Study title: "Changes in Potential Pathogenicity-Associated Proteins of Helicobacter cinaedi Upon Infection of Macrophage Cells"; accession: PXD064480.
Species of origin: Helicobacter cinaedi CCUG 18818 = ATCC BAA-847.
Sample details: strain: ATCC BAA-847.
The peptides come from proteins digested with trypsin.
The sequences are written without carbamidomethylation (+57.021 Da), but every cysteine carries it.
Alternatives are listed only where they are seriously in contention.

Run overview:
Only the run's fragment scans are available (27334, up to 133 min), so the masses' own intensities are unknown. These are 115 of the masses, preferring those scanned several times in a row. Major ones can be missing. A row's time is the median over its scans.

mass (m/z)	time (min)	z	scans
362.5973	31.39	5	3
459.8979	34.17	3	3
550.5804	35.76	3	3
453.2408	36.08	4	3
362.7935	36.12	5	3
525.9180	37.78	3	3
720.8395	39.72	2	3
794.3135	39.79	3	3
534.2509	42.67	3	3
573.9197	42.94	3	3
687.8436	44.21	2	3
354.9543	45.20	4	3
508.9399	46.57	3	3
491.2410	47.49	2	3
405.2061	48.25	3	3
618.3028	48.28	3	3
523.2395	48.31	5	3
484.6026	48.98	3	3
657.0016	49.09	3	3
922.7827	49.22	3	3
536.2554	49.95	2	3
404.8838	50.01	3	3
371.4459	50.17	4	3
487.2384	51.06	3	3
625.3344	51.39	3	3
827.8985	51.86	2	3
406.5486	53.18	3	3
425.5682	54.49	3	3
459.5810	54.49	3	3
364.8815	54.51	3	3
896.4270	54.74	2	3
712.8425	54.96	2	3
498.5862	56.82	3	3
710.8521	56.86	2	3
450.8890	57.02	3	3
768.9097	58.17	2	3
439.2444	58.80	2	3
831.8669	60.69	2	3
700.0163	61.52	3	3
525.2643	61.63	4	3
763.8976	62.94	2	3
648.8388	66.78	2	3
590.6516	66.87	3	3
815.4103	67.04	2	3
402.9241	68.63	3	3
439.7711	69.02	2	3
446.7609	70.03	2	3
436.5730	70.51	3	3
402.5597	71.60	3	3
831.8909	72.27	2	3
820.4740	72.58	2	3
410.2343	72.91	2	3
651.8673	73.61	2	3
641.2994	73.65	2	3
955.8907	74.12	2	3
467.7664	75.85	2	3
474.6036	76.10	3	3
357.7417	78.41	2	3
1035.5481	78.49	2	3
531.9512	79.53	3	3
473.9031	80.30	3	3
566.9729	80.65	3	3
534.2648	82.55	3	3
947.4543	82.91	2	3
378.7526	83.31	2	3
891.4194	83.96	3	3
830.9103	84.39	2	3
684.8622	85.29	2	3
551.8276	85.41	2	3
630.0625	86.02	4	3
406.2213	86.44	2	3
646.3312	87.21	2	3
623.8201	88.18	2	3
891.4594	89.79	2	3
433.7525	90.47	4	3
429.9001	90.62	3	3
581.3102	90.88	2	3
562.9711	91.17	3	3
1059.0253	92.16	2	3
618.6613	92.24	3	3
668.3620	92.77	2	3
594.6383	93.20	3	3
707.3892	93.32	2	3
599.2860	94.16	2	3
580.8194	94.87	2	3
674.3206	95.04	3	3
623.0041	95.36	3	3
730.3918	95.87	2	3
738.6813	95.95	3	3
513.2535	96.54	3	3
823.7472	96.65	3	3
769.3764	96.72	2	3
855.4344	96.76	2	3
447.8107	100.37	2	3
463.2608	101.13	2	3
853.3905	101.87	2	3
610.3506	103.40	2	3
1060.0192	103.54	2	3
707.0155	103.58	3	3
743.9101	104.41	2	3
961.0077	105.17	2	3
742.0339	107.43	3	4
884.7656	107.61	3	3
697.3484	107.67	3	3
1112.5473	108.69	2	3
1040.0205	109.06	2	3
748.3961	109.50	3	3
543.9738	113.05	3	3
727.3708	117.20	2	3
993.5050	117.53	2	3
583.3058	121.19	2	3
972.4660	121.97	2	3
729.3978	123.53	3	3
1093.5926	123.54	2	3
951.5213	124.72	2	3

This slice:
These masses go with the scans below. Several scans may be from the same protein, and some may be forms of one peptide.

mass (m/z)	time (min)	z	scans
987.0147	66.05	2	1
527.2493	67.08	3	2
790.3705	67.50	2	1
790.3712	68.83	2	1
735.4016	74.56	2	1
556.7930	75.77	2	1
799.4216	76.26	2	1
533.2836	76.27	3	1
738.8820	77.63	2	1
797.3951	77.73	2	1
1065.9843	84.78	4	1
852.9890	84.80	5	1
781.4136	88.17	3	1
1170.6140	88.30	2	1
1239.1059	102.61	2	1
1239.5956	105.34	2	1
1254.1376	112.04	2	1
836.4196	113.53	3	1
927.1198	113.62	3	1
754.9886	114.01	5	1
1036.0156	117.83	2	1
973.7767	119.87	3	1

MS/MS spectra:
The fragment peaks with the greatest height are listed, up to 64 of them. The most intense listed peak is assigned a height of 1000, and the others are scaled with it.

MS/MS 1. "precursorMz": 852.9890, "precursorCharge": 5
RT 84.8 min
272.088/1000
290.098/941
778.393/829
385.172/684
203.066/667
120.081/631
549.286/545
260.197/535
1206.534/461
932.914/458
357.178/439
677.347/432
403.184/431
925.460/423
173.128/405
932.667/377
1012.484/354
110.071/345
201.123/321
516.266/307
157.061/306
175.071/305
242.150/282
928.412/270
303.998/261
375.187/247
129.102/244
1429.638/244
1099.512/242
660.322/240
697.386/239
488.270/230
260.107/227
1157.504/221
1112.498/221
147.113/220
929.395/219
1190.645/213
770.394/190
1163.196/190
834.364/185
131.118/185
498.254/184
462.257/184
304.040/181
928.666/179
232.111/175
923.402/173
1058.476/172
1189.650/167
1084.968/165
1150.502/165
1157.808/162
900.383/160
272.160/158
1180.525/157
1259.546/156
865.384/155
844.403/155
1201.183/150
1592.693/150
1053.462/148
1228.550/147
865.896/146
Labelled peaks:
272.088 b3-H2O
290.098 b3
778.393 y7
385.172 b4-H2O
203.066 b2
120.081 immonium F
549.286 y5
260.197 y2
357.178 internal INE
677.347 y6
403.184 b4
925.460 y8
173.128 internal SL-CO
1012.484 y9
110.071 immonium H
201.123 internal SL
516.266 b5
175.071 a2
242.150 internal LQ
375.187 a4
129.102 y1-H2O
1429.638 y13
1099.512 y10
660.322 y6-NH3
488.270 a5
1112.498 b29³⁺
147.113 y1
1163.196 y30³⁺
498.254 b5-H2O
462.257 y4
1058.476 y27³⁺
1180.525 y20²⁺
865.384 y15²⁺
844.403 b22³⁺
1592.693 y14
1228.550 y11
Match: SDSLLQEGEQNNFTHSLHINEHHYSNESSFTQSSDLK with an M+1 precursor (85%); or anything else (15%)
Protein: Gp5/Type VI secretion system Vgr protein OB-fold domain-containing protein (HCBAA847_1455, A0AAI8QHD2)

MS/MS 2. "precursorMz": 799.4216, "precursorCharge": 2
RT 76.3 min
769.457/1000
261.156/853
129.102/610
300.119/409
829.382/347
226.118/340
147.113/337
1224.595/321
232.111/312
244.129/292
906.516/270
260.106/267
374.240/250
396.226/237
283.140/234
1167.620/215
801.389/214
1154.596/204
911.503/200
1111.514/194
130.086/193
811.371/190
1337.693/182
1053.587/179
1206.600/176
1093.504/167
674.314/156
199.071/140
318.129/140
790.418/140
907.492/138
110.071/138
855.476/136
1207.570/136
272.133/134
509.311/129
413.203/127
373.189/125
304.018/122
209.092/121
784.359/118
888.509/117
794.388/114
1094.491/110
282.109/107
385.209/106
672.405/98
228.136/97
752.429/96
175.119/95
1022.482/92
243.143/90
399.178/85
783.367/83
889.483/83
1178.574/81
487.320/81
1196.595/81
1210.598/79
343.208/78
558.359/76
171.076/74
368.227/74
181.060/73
Labelled peaks:
769.457 y7
261.156 y2
129.102 y1-H2O
300.119 b3-H2O
829.382 b7
147.113 y1
1224.595 b11
244.129 y2-NH3
906.516 y8
374.240 y3
396.226 internal PNAL
283.140 internal PNA
1167.620 y10
801.389 a7
1111.514 b10
130.086 y1-NH3
811.371 b7-H2O
1337.693 b12
1053.587 y9
1206.600 b11-H2O
1093.504 b10-H2O
674.314 b6-H2O
199.071 b2-H2O
318.129 b3
790.418 parent-H2O²⁺
110.071 immonium H
1207.570 b11-NH3
509.311 internal PNALI
413.203 b4-H2O
1094.491 b10-NH3
672.405 y6
228.136 internal LN
752.429 y7-NH3
243.143 y2-H2O
399.178 internal NFH
889.483 y8-NH3
487.320 y4
558.359 y5
Match: ESTLNFHPNALINK (99%)
Protein: Gp5/Type VI secretion system Vgr protein OB-fold domain-containing protein (HCBAA847_1455, A0AAI8QHD2)

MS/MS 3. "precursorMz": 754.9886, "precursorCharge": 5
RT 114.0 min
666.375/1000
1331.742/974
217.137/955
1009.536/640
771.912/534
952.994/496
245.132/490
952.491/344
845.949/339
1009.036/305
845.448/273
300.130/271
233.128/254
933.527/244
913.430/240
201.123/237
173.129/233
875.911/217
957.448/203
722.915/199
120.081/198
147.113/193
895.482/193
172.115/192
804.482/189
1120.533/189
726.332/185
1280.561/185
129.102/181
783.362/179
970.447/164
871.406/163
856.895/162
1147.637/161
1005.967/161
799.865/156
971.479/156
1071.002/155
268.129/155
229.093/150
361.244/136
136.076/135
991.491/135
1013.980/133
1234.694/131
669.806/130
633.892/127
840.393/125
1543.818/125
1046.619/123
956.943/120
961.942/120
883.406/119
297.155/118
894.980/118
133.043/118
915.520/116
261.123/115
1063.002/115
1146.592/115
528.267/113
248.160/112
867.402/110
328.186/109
Labelled peaks:
666.375 y12²⁺
1331.742 y12
300.130 internal NNA
933.527 y8
201.123 b2
173.129 a2
957.448 b17²⁺ isotope
722.915 y13²⁺
120.081 immonium F
147.113 y1
804.482 y7
129.102 y1-H2O
783.362 b7-NH3
361.244 y3
136.076 immonium Y
1234.694 y11
1046.619 y9
956.943 b17²⁺
883.406 b16²⁺
297.155 b3-H2O
915.520 y8-H2O
528.267 internal PSTLE
Match: ISNPYPQSHSTSHTLDFINNALPSTLESLKDTIK with an M+2 precursor (75%); or ISNPYPQSHSTSHTLDFIN(deam)NALPSTLESLKDTIK with an M+1 precursor (10%); or anything else (15%)
Protein: Gp5/Type VI secretion system Vgr protein OB-fold domain-containing protein (HCBAA847_1455, A0AAI8QHD2)

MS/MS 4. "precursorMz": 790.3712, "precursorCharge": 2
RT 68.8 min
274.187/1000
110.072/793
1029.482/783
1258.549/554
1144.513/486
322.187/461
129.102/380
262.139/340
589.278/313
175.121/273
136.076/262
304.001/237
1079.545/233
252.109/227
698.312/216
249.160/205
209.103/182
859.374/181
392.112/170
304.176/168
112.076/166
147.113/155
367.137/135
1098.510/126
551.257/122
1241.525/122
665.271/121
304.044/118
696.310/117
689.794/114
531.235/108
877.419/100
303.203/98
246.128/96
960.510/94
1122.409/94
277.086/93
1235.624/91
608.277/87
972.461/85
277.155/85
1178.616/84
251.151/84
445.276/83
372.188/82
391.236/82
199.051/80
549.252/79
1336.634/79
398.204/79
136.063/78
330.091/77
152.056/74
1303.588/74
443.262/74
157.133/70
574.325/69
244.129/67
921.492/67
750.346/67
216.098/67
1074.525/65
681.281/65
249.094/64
Labelled peaks:
274.187 y2
110.072 immonium H
1029.482 y8
1258.549 y10
1144.513 y9
322.187 b3
175.121 y1
136.076 immonium Y
252.109 internal HN
698.312 y11²⁺
249.160 internal IY-CO
209.103 internal AH
859.374 y6
304.176 b3-H2O
367.137 internal HNN(deam)
551.257 b5
1241.525 y10-NH3
696.310 y5
689.794 y11-NH3²⁺
531.235 y4-H2O
608.277 b6
972.461 y7
277.155 internal IY
372.188 y3-NH3
549.252 y4
157.133 a2
Match: LAHNN(deam)GIYFCDVR (99%)
Protein: Gp5/Type VI secretion system Vgr protein OB-fold domain-containing protein (HCBAA847_1455, A0AAI8QHD2)

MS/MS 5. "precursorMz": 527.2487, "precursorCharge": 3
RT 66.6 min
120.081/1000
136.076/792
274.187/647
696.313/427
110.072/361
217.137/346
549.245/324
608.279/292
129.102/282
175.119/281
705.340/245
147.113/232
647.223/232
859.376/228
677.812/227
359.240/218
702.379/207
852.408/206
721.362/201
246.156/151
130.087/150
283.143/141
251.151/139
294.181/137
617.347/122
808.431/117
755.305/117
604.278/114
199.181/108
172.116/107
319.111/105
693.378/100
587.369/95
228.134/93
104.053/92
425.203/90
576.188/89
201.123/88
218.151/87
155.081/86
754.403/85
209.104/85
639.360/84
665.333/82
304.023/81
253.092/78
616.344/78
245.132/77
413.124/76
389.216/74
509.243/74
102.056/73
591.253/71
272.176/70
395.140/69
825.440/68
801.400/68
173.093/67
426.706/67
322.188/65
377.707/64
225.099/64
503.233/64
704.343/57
Same neutral mass as scan 4, at another charge, but 2 min earlier. Recurring here: scan 4's b3, b6, y1, y2, y4, y5 and y6.
Labelled peaks:
120.081 immonium F
136.076 immonium Y
274.187 y2
696.313 y5
110.072 immonium H
549.245 y4
608.279 b6
175.119 y1
859.376 y6
721.362 b7
209.104 internal AH
389.216 y3
591.253 b6-NH3
322.188 b3
704.343 b7-NH3
Match: LAHNN(deam)GIYFCDVR (65%); or LAHN(deam)NGIYFCDVR (25%)
Protein: Gp5/Type VI secretion system Vgr protein OB-fold domain-containing protein (HCBAA847_1455, A0AAI8QHD2)

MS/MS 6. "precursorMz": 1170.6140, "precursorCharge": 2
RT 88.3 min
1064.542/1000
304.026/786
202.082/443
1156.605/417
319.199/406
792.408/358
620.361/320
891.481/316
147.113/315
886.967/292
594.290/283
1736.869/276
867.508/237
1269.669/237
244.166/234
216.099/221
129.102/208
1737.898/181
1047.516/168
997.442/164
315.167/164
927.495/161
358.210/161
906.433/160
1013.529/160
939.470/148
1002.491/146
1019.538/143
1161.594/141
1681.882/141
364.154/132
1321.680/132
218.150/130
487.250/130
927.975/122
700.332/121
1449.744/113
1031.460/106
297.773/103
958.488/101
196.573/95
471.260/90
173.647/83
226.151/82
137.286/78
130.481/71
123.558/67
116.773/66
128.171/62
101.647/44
Labelled peaks:
202.082 b2
1156.605 y11
319.199 y3
792.408 y8
620.361 y6
891.481 y9
147.113 y1
1269.669 y12
129.102 y1-H2O
315.167 b3
927.495 y18²⁺
1013.529 y20²⁺
1019.538 y10
1161.594 parent-H2O²⁺
1681.882 y16
1321.680 b13
218.150 y2
487.250 b5
1449.744 b14
Match: SNLTATAGNQILHQVGDTSITAK (99%)
Protein: a variant or close relative of Gp5/Type VI secretion system Vgr protein OB-fold domain-containing protein (HCBAA847_1455, A0AAI8QHD2)

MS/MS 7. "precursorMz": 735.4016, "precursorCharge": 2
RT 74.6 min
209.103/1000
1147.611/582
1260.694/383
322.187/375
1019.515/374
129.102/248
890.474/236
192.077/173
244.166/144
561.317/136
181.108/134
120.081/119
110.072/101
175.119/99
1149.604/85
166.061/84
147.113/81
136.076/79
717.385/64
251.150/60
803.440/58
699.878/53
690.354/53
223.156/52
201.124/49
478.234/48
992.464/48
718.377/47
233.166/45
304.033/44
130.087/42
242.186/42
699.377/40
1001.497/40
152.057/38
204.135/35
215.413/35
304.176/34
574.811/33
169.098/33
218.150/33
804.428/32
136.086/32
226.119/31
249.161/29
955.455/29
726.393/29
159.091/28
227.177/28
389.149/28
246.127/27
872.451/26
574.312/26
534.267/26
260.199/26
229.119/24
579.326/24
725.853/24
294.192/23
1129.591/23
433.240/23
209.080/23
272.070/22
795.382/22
Labelled peaks:
209.103 b2
1147.611 y9
1260.694 y10
322.187 b3
1019.515 y8
890.474 y7
561.317 y4
181.108 a2
110.072 immonium H
175.119 y1
251.150 internal HI
803.440 y6
699.878 y11²⁺ isotope
690.354 y5
223.156 internal HI-CO
201.124 internal SL
242.186 internal IK
699.377 y11²⁺
1001.497 y8-H2O
304.176 b3-H2O
574.811 y9²⁺ isotope
726.393 parent-NH3²⁺
159.091 immonium W
574.312 y9²⁺
579.326 b5
294.192 a3
1129.591 y9-H2O
Match: AHIKESLESLWR with an M+1 precursor (99%)
Protein: Gp5/Type VI secretion system Vgr protein OB-fold domain-containing protein (HCBAA847_1455, A0AAI8QHD2)

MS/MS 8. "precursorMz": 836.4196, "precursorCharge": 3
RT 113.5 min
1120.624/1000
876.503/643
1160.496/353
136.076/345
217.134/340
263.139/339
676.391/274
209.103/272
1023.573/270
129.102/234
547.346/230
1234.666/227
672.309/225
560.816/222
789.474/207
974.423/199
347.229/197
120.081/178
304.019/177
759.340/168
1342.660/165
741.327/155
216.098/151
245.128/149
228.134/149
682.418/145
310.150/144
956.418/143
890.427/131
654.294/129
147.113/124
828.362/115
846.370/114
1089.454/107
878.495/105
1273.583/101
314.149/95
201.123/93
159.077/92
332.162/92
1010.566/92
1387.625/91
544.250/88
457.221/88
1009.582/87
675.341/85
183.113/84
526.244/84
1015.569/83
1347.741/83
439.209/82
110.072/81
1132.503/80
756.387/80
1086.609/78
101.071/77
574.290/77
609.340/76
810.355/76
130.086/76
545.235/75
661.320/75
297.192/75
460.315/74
Labelled peaks:
1120.624 y10
876.503 y8
1160.496 b11
217.134 internal PF-CO
676.391 y6
209.103 b2
1023.573 y9
129.102 y1-H2O
547.346 y5
1234.666 y11
672.309 b6
560.816 y10²⁺
789.474 y7
974.423 b9
347.229 y3
120.081 immonium F
759.340 b7
741.327 b7-H2O
216.098 internal SQ
245.128 internal PF
228.134 internal LN
310.150 b3
956.418 b9-H2O
654.294 b6-H2O
147.113 y1
828.362 b8-H2O
846.370 b8
1089.454 b10
1273.583 b12
314.149 internal PFS-H2O
201.123 internal SL
332.162 internal PFS
1387.625 b13
544.250 b5
457.221 b4
183.113 internal SL-H2O
526.244 b5-H2O
1347.741 y12
439.209 b4-H2O
110.072 immonium H
1132.503 a11
101.071 immonium Q
574.290 internal PFSLE
130.086 y1-NH3
545.235 b10²⁺
661.320 internal PFSLES
460.315 y4
Match: AHTFSQSSQN(deam)ALNPFSLESLSLK (99%)
Protein: Gp5/Type VI secretion system Vgr protein OB-fold domain-containing protein (HCBAA847_1455, A0AAI8QHD2)

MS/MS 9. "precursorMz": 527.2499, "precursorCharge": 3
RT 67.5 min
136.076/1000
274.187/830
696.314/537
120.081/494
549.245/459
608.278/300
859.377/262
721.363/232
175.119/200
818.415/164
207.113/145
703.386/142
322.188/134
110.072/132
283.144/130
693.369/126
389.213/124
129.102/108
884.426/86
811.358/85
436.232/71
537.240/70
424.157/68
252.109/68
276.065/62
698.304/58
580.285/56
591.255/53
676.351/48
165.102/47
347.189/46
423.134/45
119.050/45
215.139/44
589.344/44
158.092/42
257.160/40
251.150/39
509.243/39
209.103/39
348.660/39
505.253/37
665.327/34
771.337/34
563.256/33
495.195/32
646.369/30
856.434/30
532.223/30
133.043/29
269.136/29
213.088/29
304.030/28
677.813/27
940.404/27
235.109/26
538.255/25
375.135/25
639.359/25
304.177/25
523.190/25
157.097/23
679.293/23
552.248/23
The same neutral mass as scan 4, in a different charge state. Recurring here: that scan's b3, b6, y1, y2, y4, y5, y6 and y11²⁺.
Labelled peaks:
136.076 immonium Y
274.187 y2
696.314 y5
120.081 immonium F
549.245 y4
608.278 b6
859.377 y6
721.363 b7
175.119 y1
322.188 b3
110.072 immonium H
693.369 a7
389.213 y3
884.426 b8
436.232 b4
424.157 internal HNN(deam)G
252.109 internal HN
276.065 internal CD
698.304 y11²⁺
580.285 a6
591.255 b6-NH3
423.134 internal FCD
158.092 y1-NH3
257.160 y2-NH3
209.103 internal AH
348.660 y5²⁺
856.434 a8
532.223 y4-NH3
133.043 immonium C(cam)
375.135 internal CDV
304.177 b3-H2O
679.293 y5-NH3
Match: LAHNN(deam)GIYFCDVR (90%)
Protein: Gp5/Type VI secretion system Vgr protein OB-fold domain-containing protein (HCBAA847_1455, A0AAI8QHD2)

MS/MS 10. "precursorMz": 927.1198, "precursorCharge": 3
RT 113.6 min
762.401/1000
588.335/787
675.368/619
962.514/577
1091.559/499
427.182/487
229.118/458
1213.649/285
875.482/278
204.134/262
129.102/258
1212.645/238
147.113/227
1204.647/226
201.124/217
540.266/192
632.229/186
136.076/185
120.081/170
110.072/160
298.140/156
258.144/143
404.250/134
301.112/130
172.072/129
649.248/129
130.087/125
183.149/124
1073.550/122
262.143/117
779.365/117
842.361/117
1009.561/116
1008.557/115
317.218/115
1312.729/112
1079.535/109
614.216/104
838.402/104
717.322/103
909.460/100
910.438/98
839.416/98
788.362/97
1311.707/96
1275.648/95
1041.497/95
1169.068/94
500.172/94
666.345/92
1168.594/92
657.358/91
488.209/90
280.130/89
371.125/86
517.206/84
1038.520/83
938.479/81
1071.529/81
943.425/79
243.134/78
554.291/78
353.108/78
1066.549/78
Labelled peaks:
762.401 y8
588.335 y6
675.368 y7
962.514 y10
1091.559 y11
875.482 y9
204.134 y2
129.102 y1-H2O
147.113 y1
1204.647 y12
201.124 internal SL
632.229 b6-NH3
120.081 immonium F
258.144 internal SLG
404.250 y4
301.112 b3
172.072 b2
130.087 y1-NH3
1073.550 y11-H2O
842.361 b8-NH3
317.218 y3
657.358 y7-H2O
517.206 b5-H2O
243.134 internal LE
554.291 internal PLTQN
Match: GNESFNPLTQNTSNALESLSSPSSLGK (99%)
Protein: Gp5/Type VI secretion system Vgr protein OB-fold domain-containing protein (HCBAA847_1455, A0AAI8QHD2)

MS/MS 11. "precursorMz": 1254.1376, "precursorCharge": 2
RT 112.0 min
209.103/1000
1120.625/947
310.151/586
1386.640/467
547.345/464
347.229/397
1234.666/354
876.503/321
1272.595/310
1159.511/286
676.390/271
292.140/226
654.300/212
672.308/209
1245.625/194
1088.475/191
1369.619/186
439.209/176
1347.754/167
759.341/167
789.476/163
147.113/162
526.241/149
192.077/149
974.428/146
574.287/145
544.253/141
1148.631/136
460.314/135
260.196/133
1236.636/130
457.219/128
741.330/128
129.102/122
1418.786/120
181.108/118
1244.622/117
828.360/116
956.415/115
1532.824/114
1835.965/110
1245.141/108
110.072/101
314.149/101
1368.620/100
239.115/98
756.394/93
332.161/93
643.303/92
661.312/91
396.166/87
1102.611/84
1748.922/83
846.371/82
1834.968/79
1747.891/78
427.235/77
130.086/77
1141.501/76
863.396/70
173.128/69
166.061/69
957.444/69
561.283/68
Labelled peaks:
209.103 b2
1120.625 y10
310.151 b3
1386.640 b13
547.345 y5
347.229 y3
1234.666 y11
876.503 y8
1272.595 b12
1159.511 b11
676.390 y6
292.140 b3-H2O
654.300 b6-H2O
672.308 b6
1088.475 b10
1369.619 b13-NH3
439.209 b4-H2O
1347.754 y12
759.341 b7
789.476 y7
147.113 y1
526.241 b5-H2O
974.428 b9
574.287 internal PFSLE
544.253 b5
460.314 y4
260.196 y2
457.219 b4
741.330 b7-H2O
129.102 y1-H2O
1418.786 y13
181.108 a2
1244.622 parent-H2O²⁺
828.360 b8-H2O
956.415 b9-H2O
1532.824 y14
1835.965 y17 isotope
110.072 immonium H
314.149 internal PFS-H2O
1368.620 b13-H2O
239.115 internal HT
332.161 internal PFS
1102.611 y10-H2O
846.371 b8
1834.968 y17
130.086 y1-NH3
1141.501 b11-H2O
Match: AHTFSQSSQNALNPFSLESLSLK with an M+1 precursor (99%)
Protein: Gp5/Type VI secretion system Vgr protein OB-fold domain-containing protein (HCBAA847_1455, A0AAI8QHD2)

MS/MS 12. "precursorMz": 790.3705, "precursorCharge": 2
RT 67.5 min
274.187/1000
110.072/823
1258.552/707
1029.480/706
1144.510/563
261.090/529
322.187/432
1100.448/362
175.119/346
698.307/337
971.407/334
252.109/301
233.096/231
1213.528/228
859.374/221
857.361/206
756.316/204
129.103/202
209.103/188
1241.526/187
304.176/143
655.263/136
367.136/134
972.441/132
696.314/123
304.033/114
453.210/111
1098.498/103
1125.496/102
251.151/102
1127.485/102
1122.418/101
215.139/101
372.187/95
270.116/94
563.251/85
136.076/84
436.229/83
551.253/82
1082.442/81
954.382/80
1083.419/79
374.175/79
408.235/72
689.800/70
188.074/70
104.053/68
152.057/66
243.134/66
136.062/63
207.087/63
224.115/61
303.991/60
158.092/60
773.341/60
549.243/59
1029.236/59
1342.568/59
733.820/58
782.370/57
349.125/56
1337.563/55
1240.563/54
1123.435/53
Same precursor as scan 4. Recurring here: that scan's y2, y4, y5, y6, y8, y9, y10 and y11²⁺.
Labelled peaks:
274.187 y2
110.072 immonium H
1258.552 y10
1029.480 y8
1144.510 y9
322.187 b3
175.119 y1
698.307 y11²⁺
252.109 internal HN
859.374 y6
209.103 internal AH
1241.526 y10-NH3
304.176 b3-H2O
367.136 internal HNN(deam)
696.314 y5
1127.485 y9-NH3
372.187 y3-NH3
136.076 immonium Y
436.229 b4
551.253 b5
408.235 a4
689.800 y11-NH3²⁺
224.115 internal HN-CO
158.092 y1-NH3
549.243 y4
733.820 y12²⁺
Match: LAHNN(deam)GIYFCDVR (99%)
Protein: Gp5/Type VI secretion system Vgr protein OB-fold domain-containing protein (HCBAA847_1455, A0AAI8QHD2)

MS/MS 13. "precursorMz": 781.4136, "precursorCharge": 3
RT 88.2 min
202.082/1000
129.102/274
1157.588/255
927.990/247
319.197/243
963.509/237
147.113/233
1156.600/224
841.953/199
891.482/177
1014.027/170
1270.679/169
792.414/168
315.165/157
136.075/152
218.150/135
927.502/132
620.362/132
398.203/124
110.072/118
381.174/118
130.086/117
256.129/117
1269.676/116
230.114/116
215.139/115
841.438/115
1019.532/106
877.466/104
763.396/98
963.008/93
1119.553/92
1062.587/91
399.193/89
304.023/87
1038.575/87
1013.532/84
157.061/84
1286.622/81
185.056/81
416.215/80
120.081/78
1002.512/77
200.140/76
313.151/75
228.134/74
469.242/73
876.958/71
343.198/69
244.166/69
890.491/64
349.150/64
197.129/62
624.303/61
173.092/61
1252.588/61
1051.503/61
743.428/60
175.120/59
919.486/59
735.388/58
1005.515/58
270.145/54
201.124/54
Labelled peaks:
202.082 b2
129.102 y1-H2O
319.197 y3
963.509 y19²⁺ isotope
147.113 y1
1156.600 y11
891.482 y9
1014.027 y20²⁺ isotope
1270.679 y12 isotope
792.414 y8
315.165 b3
218.150 y2
927.502 y18²⁺
620.362 y6
398.203 b4-H2O
110.072 immonium H
130.086 y1-NH3
1269.676 y12
230.114 internal TAG
215.139 internal LT
841.438 y16²⁺
1019.532 y10
877.466 y17²⁺ isotope
963.008 y19²⁺
399.193 b4-NH3
1013.532 y20²⁺
185.056 b2-NH3
416.215 b4
1002.512 y10-NH3
200.140 y2-H2O
228.134 internal NL
469.242 b5-H2O
876.958 y17²⁺
197.129 internal LT-H2O
173.092 internal TA
735.388 y7
201.124 y2-NH3
Match: SNLTATAGNQILHQVGDTSITAK with an M+2 precursor (99%)
Protein: a variant or close relative of Gp5/Type VI secretion system Vgr protein OB-fold domain-containing protein (HCBAA847_1455, A0AAI8QHD2)

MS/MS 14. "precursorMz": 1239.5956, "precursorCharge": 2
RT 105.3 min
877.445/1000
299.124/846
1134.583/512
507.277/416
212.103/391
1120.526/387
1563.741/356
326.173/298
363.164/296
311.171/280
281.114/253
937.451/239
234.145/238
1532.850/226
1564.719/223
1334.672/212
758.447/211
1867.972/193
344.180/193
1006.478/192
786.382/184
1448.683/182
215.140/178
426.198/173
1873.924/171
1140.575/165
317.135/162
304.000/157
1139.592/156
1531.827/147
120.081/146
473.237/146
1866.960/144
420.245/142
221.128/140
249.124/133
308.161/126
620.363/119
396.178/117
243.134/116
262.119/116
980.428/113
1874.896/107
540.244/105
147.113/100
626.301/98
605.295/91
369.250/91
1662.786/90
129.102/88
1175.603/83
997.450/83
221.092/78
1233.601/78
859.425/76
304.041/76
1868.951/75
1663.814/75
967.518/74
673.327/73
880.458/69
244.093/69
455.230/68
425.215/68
Labelled peaks:
877.445 y8
507.277 y5
212.103 internal NP
1120.526 y10
1563.741 y14
326.173 b3-H2O
363.164 internal TFN
311.171 internal PNV
937.451 y17²⁺
234.145 y2
1334.672 y12
344.180 b3
1006.478 y9
1448.683 y13
215.140 a2
426.198 internal PNVN(deam)
1873.924 y17
120.081 immonium F
473.237 b4-H2O
420.245 y4
221.128 internal TF-CO
249.124 internal TF
620.363 y6
243.134 b2
262.119 internal FN
540.244 internal PNVN(deam)N
147.113 y1
605.295 b5
1662.786 y15
129.102 y1-H2O
1233.601 y11
859.425 y8-H2O
244.093 internal NE
425.215 internal NPNV
Match: EITFNPNVN(deam)NTLNEPCISSVSK (85%); or EITFNPNVNN(deam)TLNEPCISSVSK (15%)
Protein: Gp5/Type VI secretion system Vgr protein OB-fold domain-containing protein (HCBAA847_1455, A0AAI8QHD2)

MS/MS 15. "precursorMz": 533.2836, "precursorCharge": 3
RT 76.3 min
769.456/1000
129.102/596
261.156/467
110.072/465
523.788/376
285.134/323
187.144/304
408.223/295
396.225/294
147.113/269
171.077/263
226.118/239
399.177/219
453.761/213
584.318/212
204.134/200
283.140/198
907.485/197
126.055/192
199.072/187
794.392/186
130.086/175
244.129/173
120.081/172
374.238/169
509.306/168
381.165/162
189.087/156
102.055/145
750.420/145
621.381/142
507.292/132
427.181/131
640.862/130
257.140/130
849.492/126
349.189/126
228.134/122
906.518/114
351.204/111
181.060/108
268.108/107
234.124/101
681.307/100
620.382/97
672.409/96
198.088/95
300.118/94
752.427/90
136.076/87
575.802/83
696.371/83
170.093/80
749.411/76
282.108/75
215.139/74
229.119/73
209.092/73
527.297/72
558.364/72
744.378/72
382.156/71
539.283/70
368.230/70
Same neutral mass as scan 2, at another charge and at about the same time. The peaks in common include scan 2's y1, y2, y3, y5, y6, y7 and y8.
Labelled peaks:
769.456 y7
129.102 y1-H2O
261.156 y2
110.072 immonium H
396.225 internal PNAL
147.113 y1
399.177 internal NFH
453.761 y8²⁺
584.318 y10²⁺
283.140 internal PNA
199.072 b2-H2O
130.086 y1-NH3
244.129 y2-NH3
120.081 immonium F
374.238 y3
509.306 internal PNALI
189.087 a2
102.055 a1
640.862 y11²⁺
906.518 y8
672.409 y6
300.118 b3-H2O
752.427 y7-NH3
575.802 y10-NH3²⁺
527.297 y9²⁺
558.364 y5
Match: ESTLNFHPNALINK (99%)
Protein: Gp5/Type VI secretion system Vgr protein OB-fold domain-containing protein (HCBAA847_1455, A0AAI8QHD2)
Likely also present: QSVELVGFGK (2+, m/z 532.29): y2 204.134, y3 351.204, y4 408.223, y5 507.292, y6 620.382

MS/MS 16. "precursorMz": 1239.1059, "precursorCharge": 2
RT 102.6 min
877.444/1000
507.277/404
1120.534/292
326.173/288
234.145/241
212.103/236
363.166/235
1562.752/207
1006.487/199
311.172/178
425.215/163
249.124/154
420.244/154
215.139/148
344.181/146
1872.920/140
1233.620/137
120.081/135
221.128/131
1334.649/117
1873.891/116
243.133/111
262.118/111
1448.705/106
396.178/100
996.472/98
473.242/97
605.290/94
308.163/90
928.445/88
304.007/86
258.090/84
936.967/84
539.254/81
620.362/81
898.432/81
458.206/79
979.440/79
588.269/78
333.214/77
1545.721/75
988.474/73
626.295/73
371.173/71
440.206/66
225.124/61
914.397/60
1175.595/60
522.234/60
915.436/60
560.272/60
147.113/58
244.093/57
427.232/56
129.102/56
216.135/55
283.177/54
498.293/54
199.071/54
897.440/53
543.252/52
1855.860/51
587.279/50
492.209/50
Compared with scan 14, this peptide measures about 0.98 Da lighter. Recurring here: that scan's y5, y6, y8, y9, y10, y11, y12 and y13. Moved by the same mass, divided by the ion's charge: scan 14's y14 to 1562.752, y17 to 1872.920, y17²⁺ to 936.967.
Labelled peaks:
877.444 y8
507.277 y5
1120.534 y10
326.173 b3-H2O
234.145 y2
212.103 internal NP
363.166 internal TFN
1562.752 y14
1006.487 y9
311.172 internal PNV
425.215 internal NPNV
249.124 internal TF
420.244 y4
215.139 a2
344.181 b3
1872.920 y17
1233.620 y11
120.081 immonium F
221.128 internal TF-CO
1334.649 y12
243.133 b2
262.118 internal FN
1448.705 y13
473.242 b4-H2O
605.290 b5
928.445 y17-NH3²⁺
258.090 internal PC
936.967 y17²⁺
539.254 internal PNVNN
620.362 y6
898.432 b8-NH3
458.206 internal PCIS
588.269 b5-NH3
333.214 y3
1545.721 y14-NH3
988.474 y9-H2O
371.173 internal PCI
225.124 b2-H2O
147.113 y1
244.093 internal NE
129.102 y1-H2O
216.135 y2-H2O
897.440 b8-H2O
587.279 b5-H2O
Match: EITFNPNVNNTLNEPCISSVSK (99%)
Protein: Gp5/Type VI secretion system Vgr protein OB-fold domain-containing protein (HCBAA847_1455, A0AAI8QHD2)

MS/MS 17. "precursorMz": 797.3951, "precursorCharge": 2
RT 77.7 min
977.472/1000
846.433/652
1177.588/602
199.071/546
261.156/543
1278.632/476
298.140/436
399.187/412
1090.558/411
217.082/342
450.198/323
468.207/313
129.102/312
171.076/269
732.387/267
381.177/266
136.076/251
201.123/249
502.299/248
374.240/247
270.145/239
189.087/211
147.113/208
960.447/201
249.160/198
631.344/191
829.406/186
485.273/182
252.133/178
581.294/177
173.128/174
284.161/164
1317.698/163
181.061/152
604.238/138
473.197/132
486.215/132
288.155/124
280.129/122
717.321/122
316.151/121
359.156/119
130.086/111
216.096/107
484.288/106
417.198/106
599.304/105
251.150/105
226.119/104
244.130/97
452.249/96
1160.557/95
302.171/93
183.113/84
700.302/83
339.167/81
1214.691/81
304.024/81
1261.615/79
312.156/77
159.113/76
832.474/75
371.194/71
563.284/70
Labelled peaks:
977.472 y8
846.433 y7
1177.588 y10
199.071 b2-H2O
261.156 y2
1278.632 y11
298.140 b3-H2O
399.187 b4-H2O
1090.558 y9
217.082 b2
129.102 y1-H2O
732.387 y6
201.123 internal VT
502.299 y4
374.240 y3
189.087 a2
147.113 y1
960.447 y8-NH3
631.344 y5
829.406 y7-NH3
485.273 y4-NH3
173.128 internal VT-CO
284.161 internal TSL-H2O
473.197 internal NTEQ
486.215 b5-H2O
288.155 a3
316.151 b3
359.156 internal TEQ
130.086 y1-NH3
216.096 internal NT
484.288 y4-H2O
417.198 b4
599.304 b6-H2O
244.130 y2-NH3
1160.557 y10-NH3
302.171 internal TSL
183.113 internal VT-H2O
1261.615 y11-NH3
371.194 internal EQI
Match: ESVTSLMNTEQINK (99%)
Protein: Gp5/Type VI secretion system Vgr protein OB-fold domain-containing protein (HCBAA847_1455, A0AAI8QHD2)

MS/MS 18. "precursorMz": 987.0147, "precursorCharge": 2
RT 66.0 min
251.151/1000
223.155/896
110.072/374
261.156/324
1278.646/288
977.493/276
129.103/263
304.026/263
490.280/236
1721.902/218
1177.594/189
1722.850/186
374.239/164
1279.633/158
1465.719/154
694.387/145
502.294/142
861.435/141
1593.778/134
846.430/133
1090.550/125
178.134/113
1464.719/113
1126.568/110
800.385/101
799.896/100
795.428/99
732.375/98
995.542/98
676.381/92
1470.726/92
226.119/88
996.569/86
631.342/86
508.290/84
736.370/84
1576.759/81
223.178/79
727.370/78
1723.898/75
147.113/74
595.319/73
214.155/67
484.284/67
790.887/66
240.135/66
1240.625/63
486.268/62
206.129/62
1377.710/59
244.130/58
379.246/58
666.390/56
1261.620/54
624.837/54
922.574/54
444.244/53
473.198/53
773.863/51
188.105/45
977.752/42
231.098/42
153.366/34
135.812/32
Labelled peaks:
251.151 b2
223.155 a2
110.072 immonium H
261.156 y2
1278.646 y11
977.493 parent-H2O²⁺
129.103 y1-H2O
490.280 b4-H2O
1721.902 y15
1177.594 y10
374.239 y3
1465.719 y13 isotope
694.387 b6
502.294 y4
861.435 y15²⁺
1593.778 y14
846.430 y7
1090.550 y9
1464.719 y13
799.896 b14²⁺
795.428 b7
732.375 y6
995.542 b9
676.381 b6-H2O
1470.726 b13
631.342 y5
508.290 b4
1576.759 y14-NH3
147.113 y1
595.319 b5
790.887 b14-H2O²⁺
1240.625 b11
1377.710 y12
244.130 y2-NH3
379.246 b3
666.390 a6
1261.620 y11-NH3
444.244 internal KESV
473.198 internal NTEQ
231.098 internal TE
Match: HLKESVTSLMNTEQINK with an M+1 precursor (99%)
Protein: Gp5/Type VI secretion system Vgr protein OB-fold domain-containing protein (HCBAA847_1455, A0AAI8QHD2)

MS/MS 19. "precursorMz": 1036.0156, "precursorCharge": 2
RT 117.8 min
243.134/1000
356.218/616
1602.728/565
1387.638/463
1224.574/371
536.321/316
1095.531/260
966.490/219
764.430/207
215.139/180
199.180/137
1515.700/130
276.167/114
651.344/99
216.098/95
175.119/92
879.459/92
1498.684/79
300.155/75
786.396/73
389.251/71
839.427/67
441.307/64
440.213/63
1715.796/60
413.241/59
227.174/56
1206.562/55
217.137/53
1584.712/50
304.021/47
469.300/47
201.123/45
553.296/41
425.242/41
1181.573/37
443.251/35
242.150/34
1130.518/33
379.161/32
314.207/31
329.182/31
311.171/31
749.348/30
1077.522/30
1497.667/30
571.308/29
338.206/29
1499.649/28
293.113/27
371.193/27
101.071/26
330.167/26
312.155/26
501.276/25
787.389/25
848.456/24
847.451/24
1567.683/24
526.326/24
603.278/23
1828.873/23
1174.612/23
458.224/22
Labelled peaks:
243.134 b2
356.218 b3
1602.728 y13
1387.638 y11
1224.574 y10
536.321 y4
1095.531 y9
966.490 y8
764.430 y6
215.139 a2
199.180 internal LI-CO
1515.700 y12
276.167 y2
651.344 y5
216.098 internal SQ
175.119 y1
879.459 y7
389.251 y3
441.307 a4
227.174 internal LI
1206.562 y10-H2O
1584.712 y13-H2O
469.300 b4
201.123 internal IS
443.251 internal ELIS
379.161 internal SQY
314.207 internal LIS
329.182 internal ISQ
311.171 internal ISQ-H2O
749.348 y12-H2O²⁺
1077.522 y9-H2O
338.206 b3-H2O
293.113 internal YE
101.071 immonium Q
848.456 b7 isotope
847.451 b7
Match: LELISQYEESDLDFITR (99%)
Protein: Gp5/Type VI secretion system Vgr protein OB-fold domain-containing protein (HCBAA847_1455, A0AAI8QHD2)

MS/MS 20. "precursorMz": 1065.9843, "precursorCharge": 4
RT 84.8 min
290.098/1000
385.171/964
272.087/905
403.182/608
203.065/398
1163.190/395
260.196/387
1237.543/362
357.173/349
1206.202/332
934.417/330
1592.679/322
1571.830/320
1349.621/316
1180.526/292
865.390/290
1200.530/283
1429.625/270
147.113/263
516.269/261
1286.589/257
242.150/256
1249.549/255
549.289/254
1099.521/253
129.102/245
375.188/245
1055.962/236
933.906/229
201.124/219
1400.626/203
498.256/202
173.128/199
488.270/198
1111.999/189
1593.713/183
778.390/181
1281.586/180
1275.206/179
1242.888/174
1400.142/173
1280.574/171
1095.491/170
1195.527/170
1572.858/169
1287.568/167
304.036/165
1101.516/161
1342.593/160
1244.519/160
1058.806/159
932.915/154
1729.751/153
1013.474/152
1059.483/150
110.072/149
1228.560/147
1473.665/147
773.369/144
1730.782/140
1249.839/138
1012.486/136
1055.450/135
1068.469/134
Labelled peaks:
290.098 b3
385.171 b4-H2O
272.087 b3-H2O
403.182 b4
203.065 b2
1163.190 y30³⁺
260.196 y2
357.173 internal INE
1206.202 y31³⁺
1592.679 y14
1180.526 y20²⁺
865.390 y15²⁺
1429.625 y13
147.113 y1
516.269 b5
1286.589 y33³⁺
242.150 internal LQ
549.289 y5
1099.521 y10
129.102 y1-H2O
375.188 a4
933.906 y16²⁺
201.124 internal SL
498.256 b5-H2O
173.128 internal SL-CO
488.270 a5
1111.999 y19²⁺
778.390 y7
1280.574 y22²⁺
1342.593 y12
1729.751 y15
110.072 immonium H
1228.560 y11
773.369 b7
1012.486 y9
1055.450 y18²⁺
Match: SDSLLQEGEQNNFTHSLHINEHHYSNESSFTQSSDLK with an M+1 precursor (85%); or SDSLLQEGEQN(deam)NFTHSLHINEHHYSNESSFTQSSDLK (5%); or SDSLLQEGEQNN(deam)FTHSLHINEHHYSNESSFTQSSDLK (5%)
Protein: Gp5/Type VI secretion system Vgr protein OB-fold domain-containing protein (HCBAA847_1455, A0AAI8QHD2)

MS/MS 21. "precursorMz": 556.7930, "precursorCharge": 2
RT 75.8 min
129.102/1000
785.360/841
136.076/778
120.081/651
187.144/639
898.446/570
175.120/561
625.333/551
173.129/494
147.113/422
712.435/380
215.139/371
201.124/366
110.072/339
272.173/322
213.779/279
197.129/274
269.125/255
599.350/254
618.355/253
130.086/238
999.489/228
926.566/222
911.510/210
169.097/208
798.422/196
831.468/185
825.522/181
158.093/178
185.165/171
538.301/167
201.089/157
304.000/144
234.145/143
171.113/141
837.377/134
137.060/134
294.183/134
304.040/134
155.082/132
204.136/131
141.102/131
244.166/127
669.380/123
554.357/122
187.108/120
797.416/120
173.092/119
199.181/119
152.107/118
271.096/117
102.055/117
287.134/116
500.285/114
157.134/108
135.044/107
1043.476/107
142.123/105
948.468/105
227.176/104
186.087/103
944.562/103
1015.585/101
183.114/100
Labelled peaks:
785.360 y6
136.076 immonium Y
187.144 a2
898.446 y7
175.120 y1
625.333 y5
215.139 b2
197.129 b2-H2O
999.489 y8
158.093 y1-NH3
538.301 y4
Match: LTLCSSLYR (99%)
Protein: Gp5/Type VI secretion system Vgr protein OB-fold domain-containing protein (HCBAA847_1455, A0AAI8QHD2)

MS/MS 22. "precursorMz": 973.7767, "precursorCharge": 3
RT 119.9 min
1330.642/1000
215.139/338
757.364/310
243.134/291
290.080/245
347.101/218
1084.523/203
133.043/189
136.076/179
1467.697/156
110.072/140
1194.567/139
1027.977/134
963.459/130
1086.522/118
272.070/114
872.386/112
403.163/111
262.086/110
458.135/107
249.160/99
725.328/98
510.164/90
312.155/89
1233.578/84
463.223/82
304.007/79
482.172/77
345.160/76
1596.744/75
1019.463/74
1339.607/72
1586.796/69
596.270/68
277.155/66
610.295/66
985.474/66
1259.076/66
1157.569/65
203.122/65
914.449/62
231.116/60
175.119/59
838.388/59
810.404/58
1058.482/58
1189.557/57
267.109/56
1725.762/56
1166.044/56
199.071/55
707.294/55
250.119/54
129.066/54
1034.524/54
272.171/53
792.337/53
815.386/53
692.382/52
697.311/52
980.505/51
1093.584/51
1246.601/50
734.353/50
Labelled peaks:
1330.642 y11
215.139 a2
757.364 y6
243.134 b2
290.080 internal EC
347.101 internal CEG
1084.523 y18²⁺
133.043 immonium C(cam)
136.076 immonium Y
1467.697 y12
110.072 immonium H
1194.567 y20²⁺
1027.977 y17²⁺
963.459 y16²⁺
1086.522 y9
272.070 internal EC-H2O
872.386 y7
403.163 b3
262.086 internal EC-CO
249.160 internal YI-CO
510.164 internal CEGY
1233.578 y10
463.223 y4
1596.744 y13
1019.463 y17-NH3²⁺
277.155 internal YI
610.295 y5
985.474 y8
1259.076 y21²⁺
175.119 y1
267.109 internal EH
1725.762 y14
1166.044 y19²⁺
734.353 y12²⁺
Match: IECEGYIESLEEHPFTLDFFNSSR (99%)
Protein: Gp5/Type VI secretion system Vgr protein OB-fold domain-containing protein (HCBAA847_1455, A0AAI8QHD2)

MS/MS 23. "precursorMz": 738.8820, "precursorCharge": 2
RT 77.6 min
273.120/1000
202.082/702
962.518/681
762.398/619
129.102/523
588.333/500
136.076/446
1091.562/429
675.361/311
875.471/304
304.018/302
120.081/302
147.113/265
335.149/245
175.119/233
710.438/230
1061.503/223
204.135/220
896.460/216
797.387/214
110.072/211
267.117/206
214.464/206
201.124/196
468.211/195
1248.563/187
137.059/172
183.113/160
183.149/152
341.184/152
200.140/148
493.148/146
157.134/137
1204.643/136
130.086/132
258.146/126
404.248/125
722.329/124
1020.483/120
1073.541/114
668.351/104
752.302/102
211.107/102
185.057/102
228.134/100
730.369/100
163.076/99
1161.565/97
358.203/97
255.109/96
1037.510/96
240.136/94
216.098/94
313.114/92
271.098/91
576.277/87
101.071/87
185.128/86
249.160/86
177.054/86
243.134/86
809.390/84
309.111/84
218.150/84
Compared with scan 10, this peptide measures about 1302.59 Da lighter. Recurring here: that scan's y4, y6, y7, y8, y9, y10, y11 and y12.
Labelled peaks:
273.120 b3
202.082 b2
962.518 y10
762.398 y8
129.102 y1-H2O
588.333 y6
1091.562 y11
675.361 y7
875.471 y9
147.113 y1
204.135 y2
201.124 internal SL
183.113 internal SL-H2O
157.134 internal AL-CO
1204.643 y12
130.086 y1-NH3
258.146 internal SLG
404.248 y4
1073.541 y11-H2O
185.057 b2-NH3
730.369 parent-NH3²⁺
255.109 b3-H2O
240.136 internal SLG-H2O
185.128 internal AL
243.134 internal LE
Match: SNALESLSSPSSLGK (99%)
Protein: Gp5/Type VI secretion system Vgr protein OB-fold domain-containing protein (HCBAA847_1455, A0AAI8QHD2)

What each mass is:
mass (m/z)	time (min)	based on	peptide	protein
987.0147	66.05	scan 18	HLKESVTSLMNTEQINK with an M+1 precursor	Gp5/Type VI secretion system Vgr protein OB-fold domain-containing protein (A0AAI8QHD2)
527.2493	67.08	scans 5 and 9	LAHNN(deam)GIYFCDVR	Gp5/Type VI secretion system Vgr protein OB-fold domain-containing protein (A0AAI8QHD2)
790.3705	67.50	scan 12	LAHNN(deam)GIYFCDVR	Gp5/Type VI secretion system Vgr protein OB-fold domain-containing protein (A0AAI8QHD2)
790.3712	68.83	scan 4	LAHNN(deam)GIYFCDVR	Gp5/Type VI secretion system Vgr protein OB-fold domain-containing protein (A0AAI8QHD2)
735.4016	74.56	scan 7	AHIKESLESLWR with an M+1 precursor	Gp5/Type VI secretion system Vgr protein OB-fold domain-containing protein (A0AAI8QHD2)
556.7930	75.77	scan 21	LTLCSSLYR	Gp5/Type VI secretion system Vgr protein OB-fold domain-containing protein (A0AAI8QHD2)
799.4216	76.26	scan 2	ESTLNFHPNALINK	Gp5/Type VI secretion system Vgr protein OB-fold domain-containing protein (A0AAI8QHD2)
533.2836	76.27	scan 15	ESTLNFHPNALINK	Gp5/Type VI secretion system Vgr protein OB-fold domain-containing protein (A0AAI8QHD2)
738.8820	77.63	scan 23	SNALESLSSPSSLGK	Gp5/Type VI secretion system Vgr protein OB-fold domain-containing protein (A0AAI8QHD2)
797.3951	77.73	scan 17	ESVTSLMNTEQINK	Gp5/Type VI secretion system Vgr protein OB-fold domain-containing protein (A0AAI8QHD2)
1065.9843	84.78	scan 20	SDSLLQEGEQNNFTHSLHINEHHYSNESSFTQSSDLK with an M+1 precursor	Gp5/Type VI secretion system Vgr protein OB-fold domain-containing protein (A0AAI8QHD2)
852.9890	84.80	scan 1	SDSLLQEGEQNNFTHSLHINEHHYSNESSFTQSSDLK with an M+1 precursor	Gp5/Type VI secretion system Vgr protein OB-fold domain-containing protein (A0AAI8QHD2)
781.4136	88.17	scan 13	SNLTATAGNQILHQVGDTSITAK with an M+2 precursor	a variant or close relative of Gp5/Type VI secretion system Vgr protein OB-fold domain-containing protein (A0AAI8QHD2)
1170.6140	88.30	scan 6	SNLTATAGNQILHQVGDTSITAK	a variant or close relative of Gp5/Type VI secretion system Vgr protein OB-fold domain-containing protein (A0AAI8QHD2)
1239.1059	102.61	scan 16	EITFNPNVNNTLNEPCISSVSK	Gp5/Type VI secretion system Vgr protein OB-fold domain-containing protein (A0AAI8QHD2)
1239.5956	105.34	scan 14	EITFNPNVN(deam)NTLNEPCISSVSK (site uncertain)	Gp5/Type VI secretion system Vgr protein OB-fold domain-containing protein (A0AAI8QHD2)
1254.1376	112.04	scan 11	AHTFSQSSQNALNPFSLESLSLK with an M+1 precursor	Gp5/Type VI secretion system Vgr protein OB-fold domain-containing protein (A0AAI8QHD2)
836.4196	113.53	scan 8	AHTFSQSSQN(deam)ALNPFSLESLSLK	Gp5/Type VI secretion system Vgr protein OB-fold domain-containing protein (A0AAI8QHD2)
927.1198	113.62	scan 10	GNESFNPLTQNTSNALESLSSPSSLGK	Gp5/Type VI secretion system Vgr protein OB-fold domain-containing protein (A0AAI8QHD2)
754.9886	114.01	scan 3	ISNPYPQSHSTSHTLDFINNALPSTLESLKDTIK with an M+2 precursor (uncertain)	Gp5/Type VI secretion system Vgr protein OB-fold domain-containing protein (A0AAI8QHD2)
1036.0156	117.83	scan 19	LELISQYEESDLDFITR	Gp5/Type VI secretion system Vgr protein OB-fold domain-containing protein (A0AAI8QHD2)
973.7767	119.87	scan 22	IECEGYIESLEEHPFTLDFFNSSR	Gp5/Type VI secretion system Vgr protein OB-fold domain-containing protein (A0AAI8QHD2)

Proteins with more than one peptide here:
- Scans 1, 2, 3, 4, 5, 6, 7, 8, 9, 10, 11, 12, 13, 14, 15, 16, 17, 18, 19, 20, 21, 22 and 23: 15 peptides of Gp5/Type VI secretion system Vgr protein OB-fold domain-containing protein (HCBAA847_1455, A0AAI8QHD2) or of its close relatives.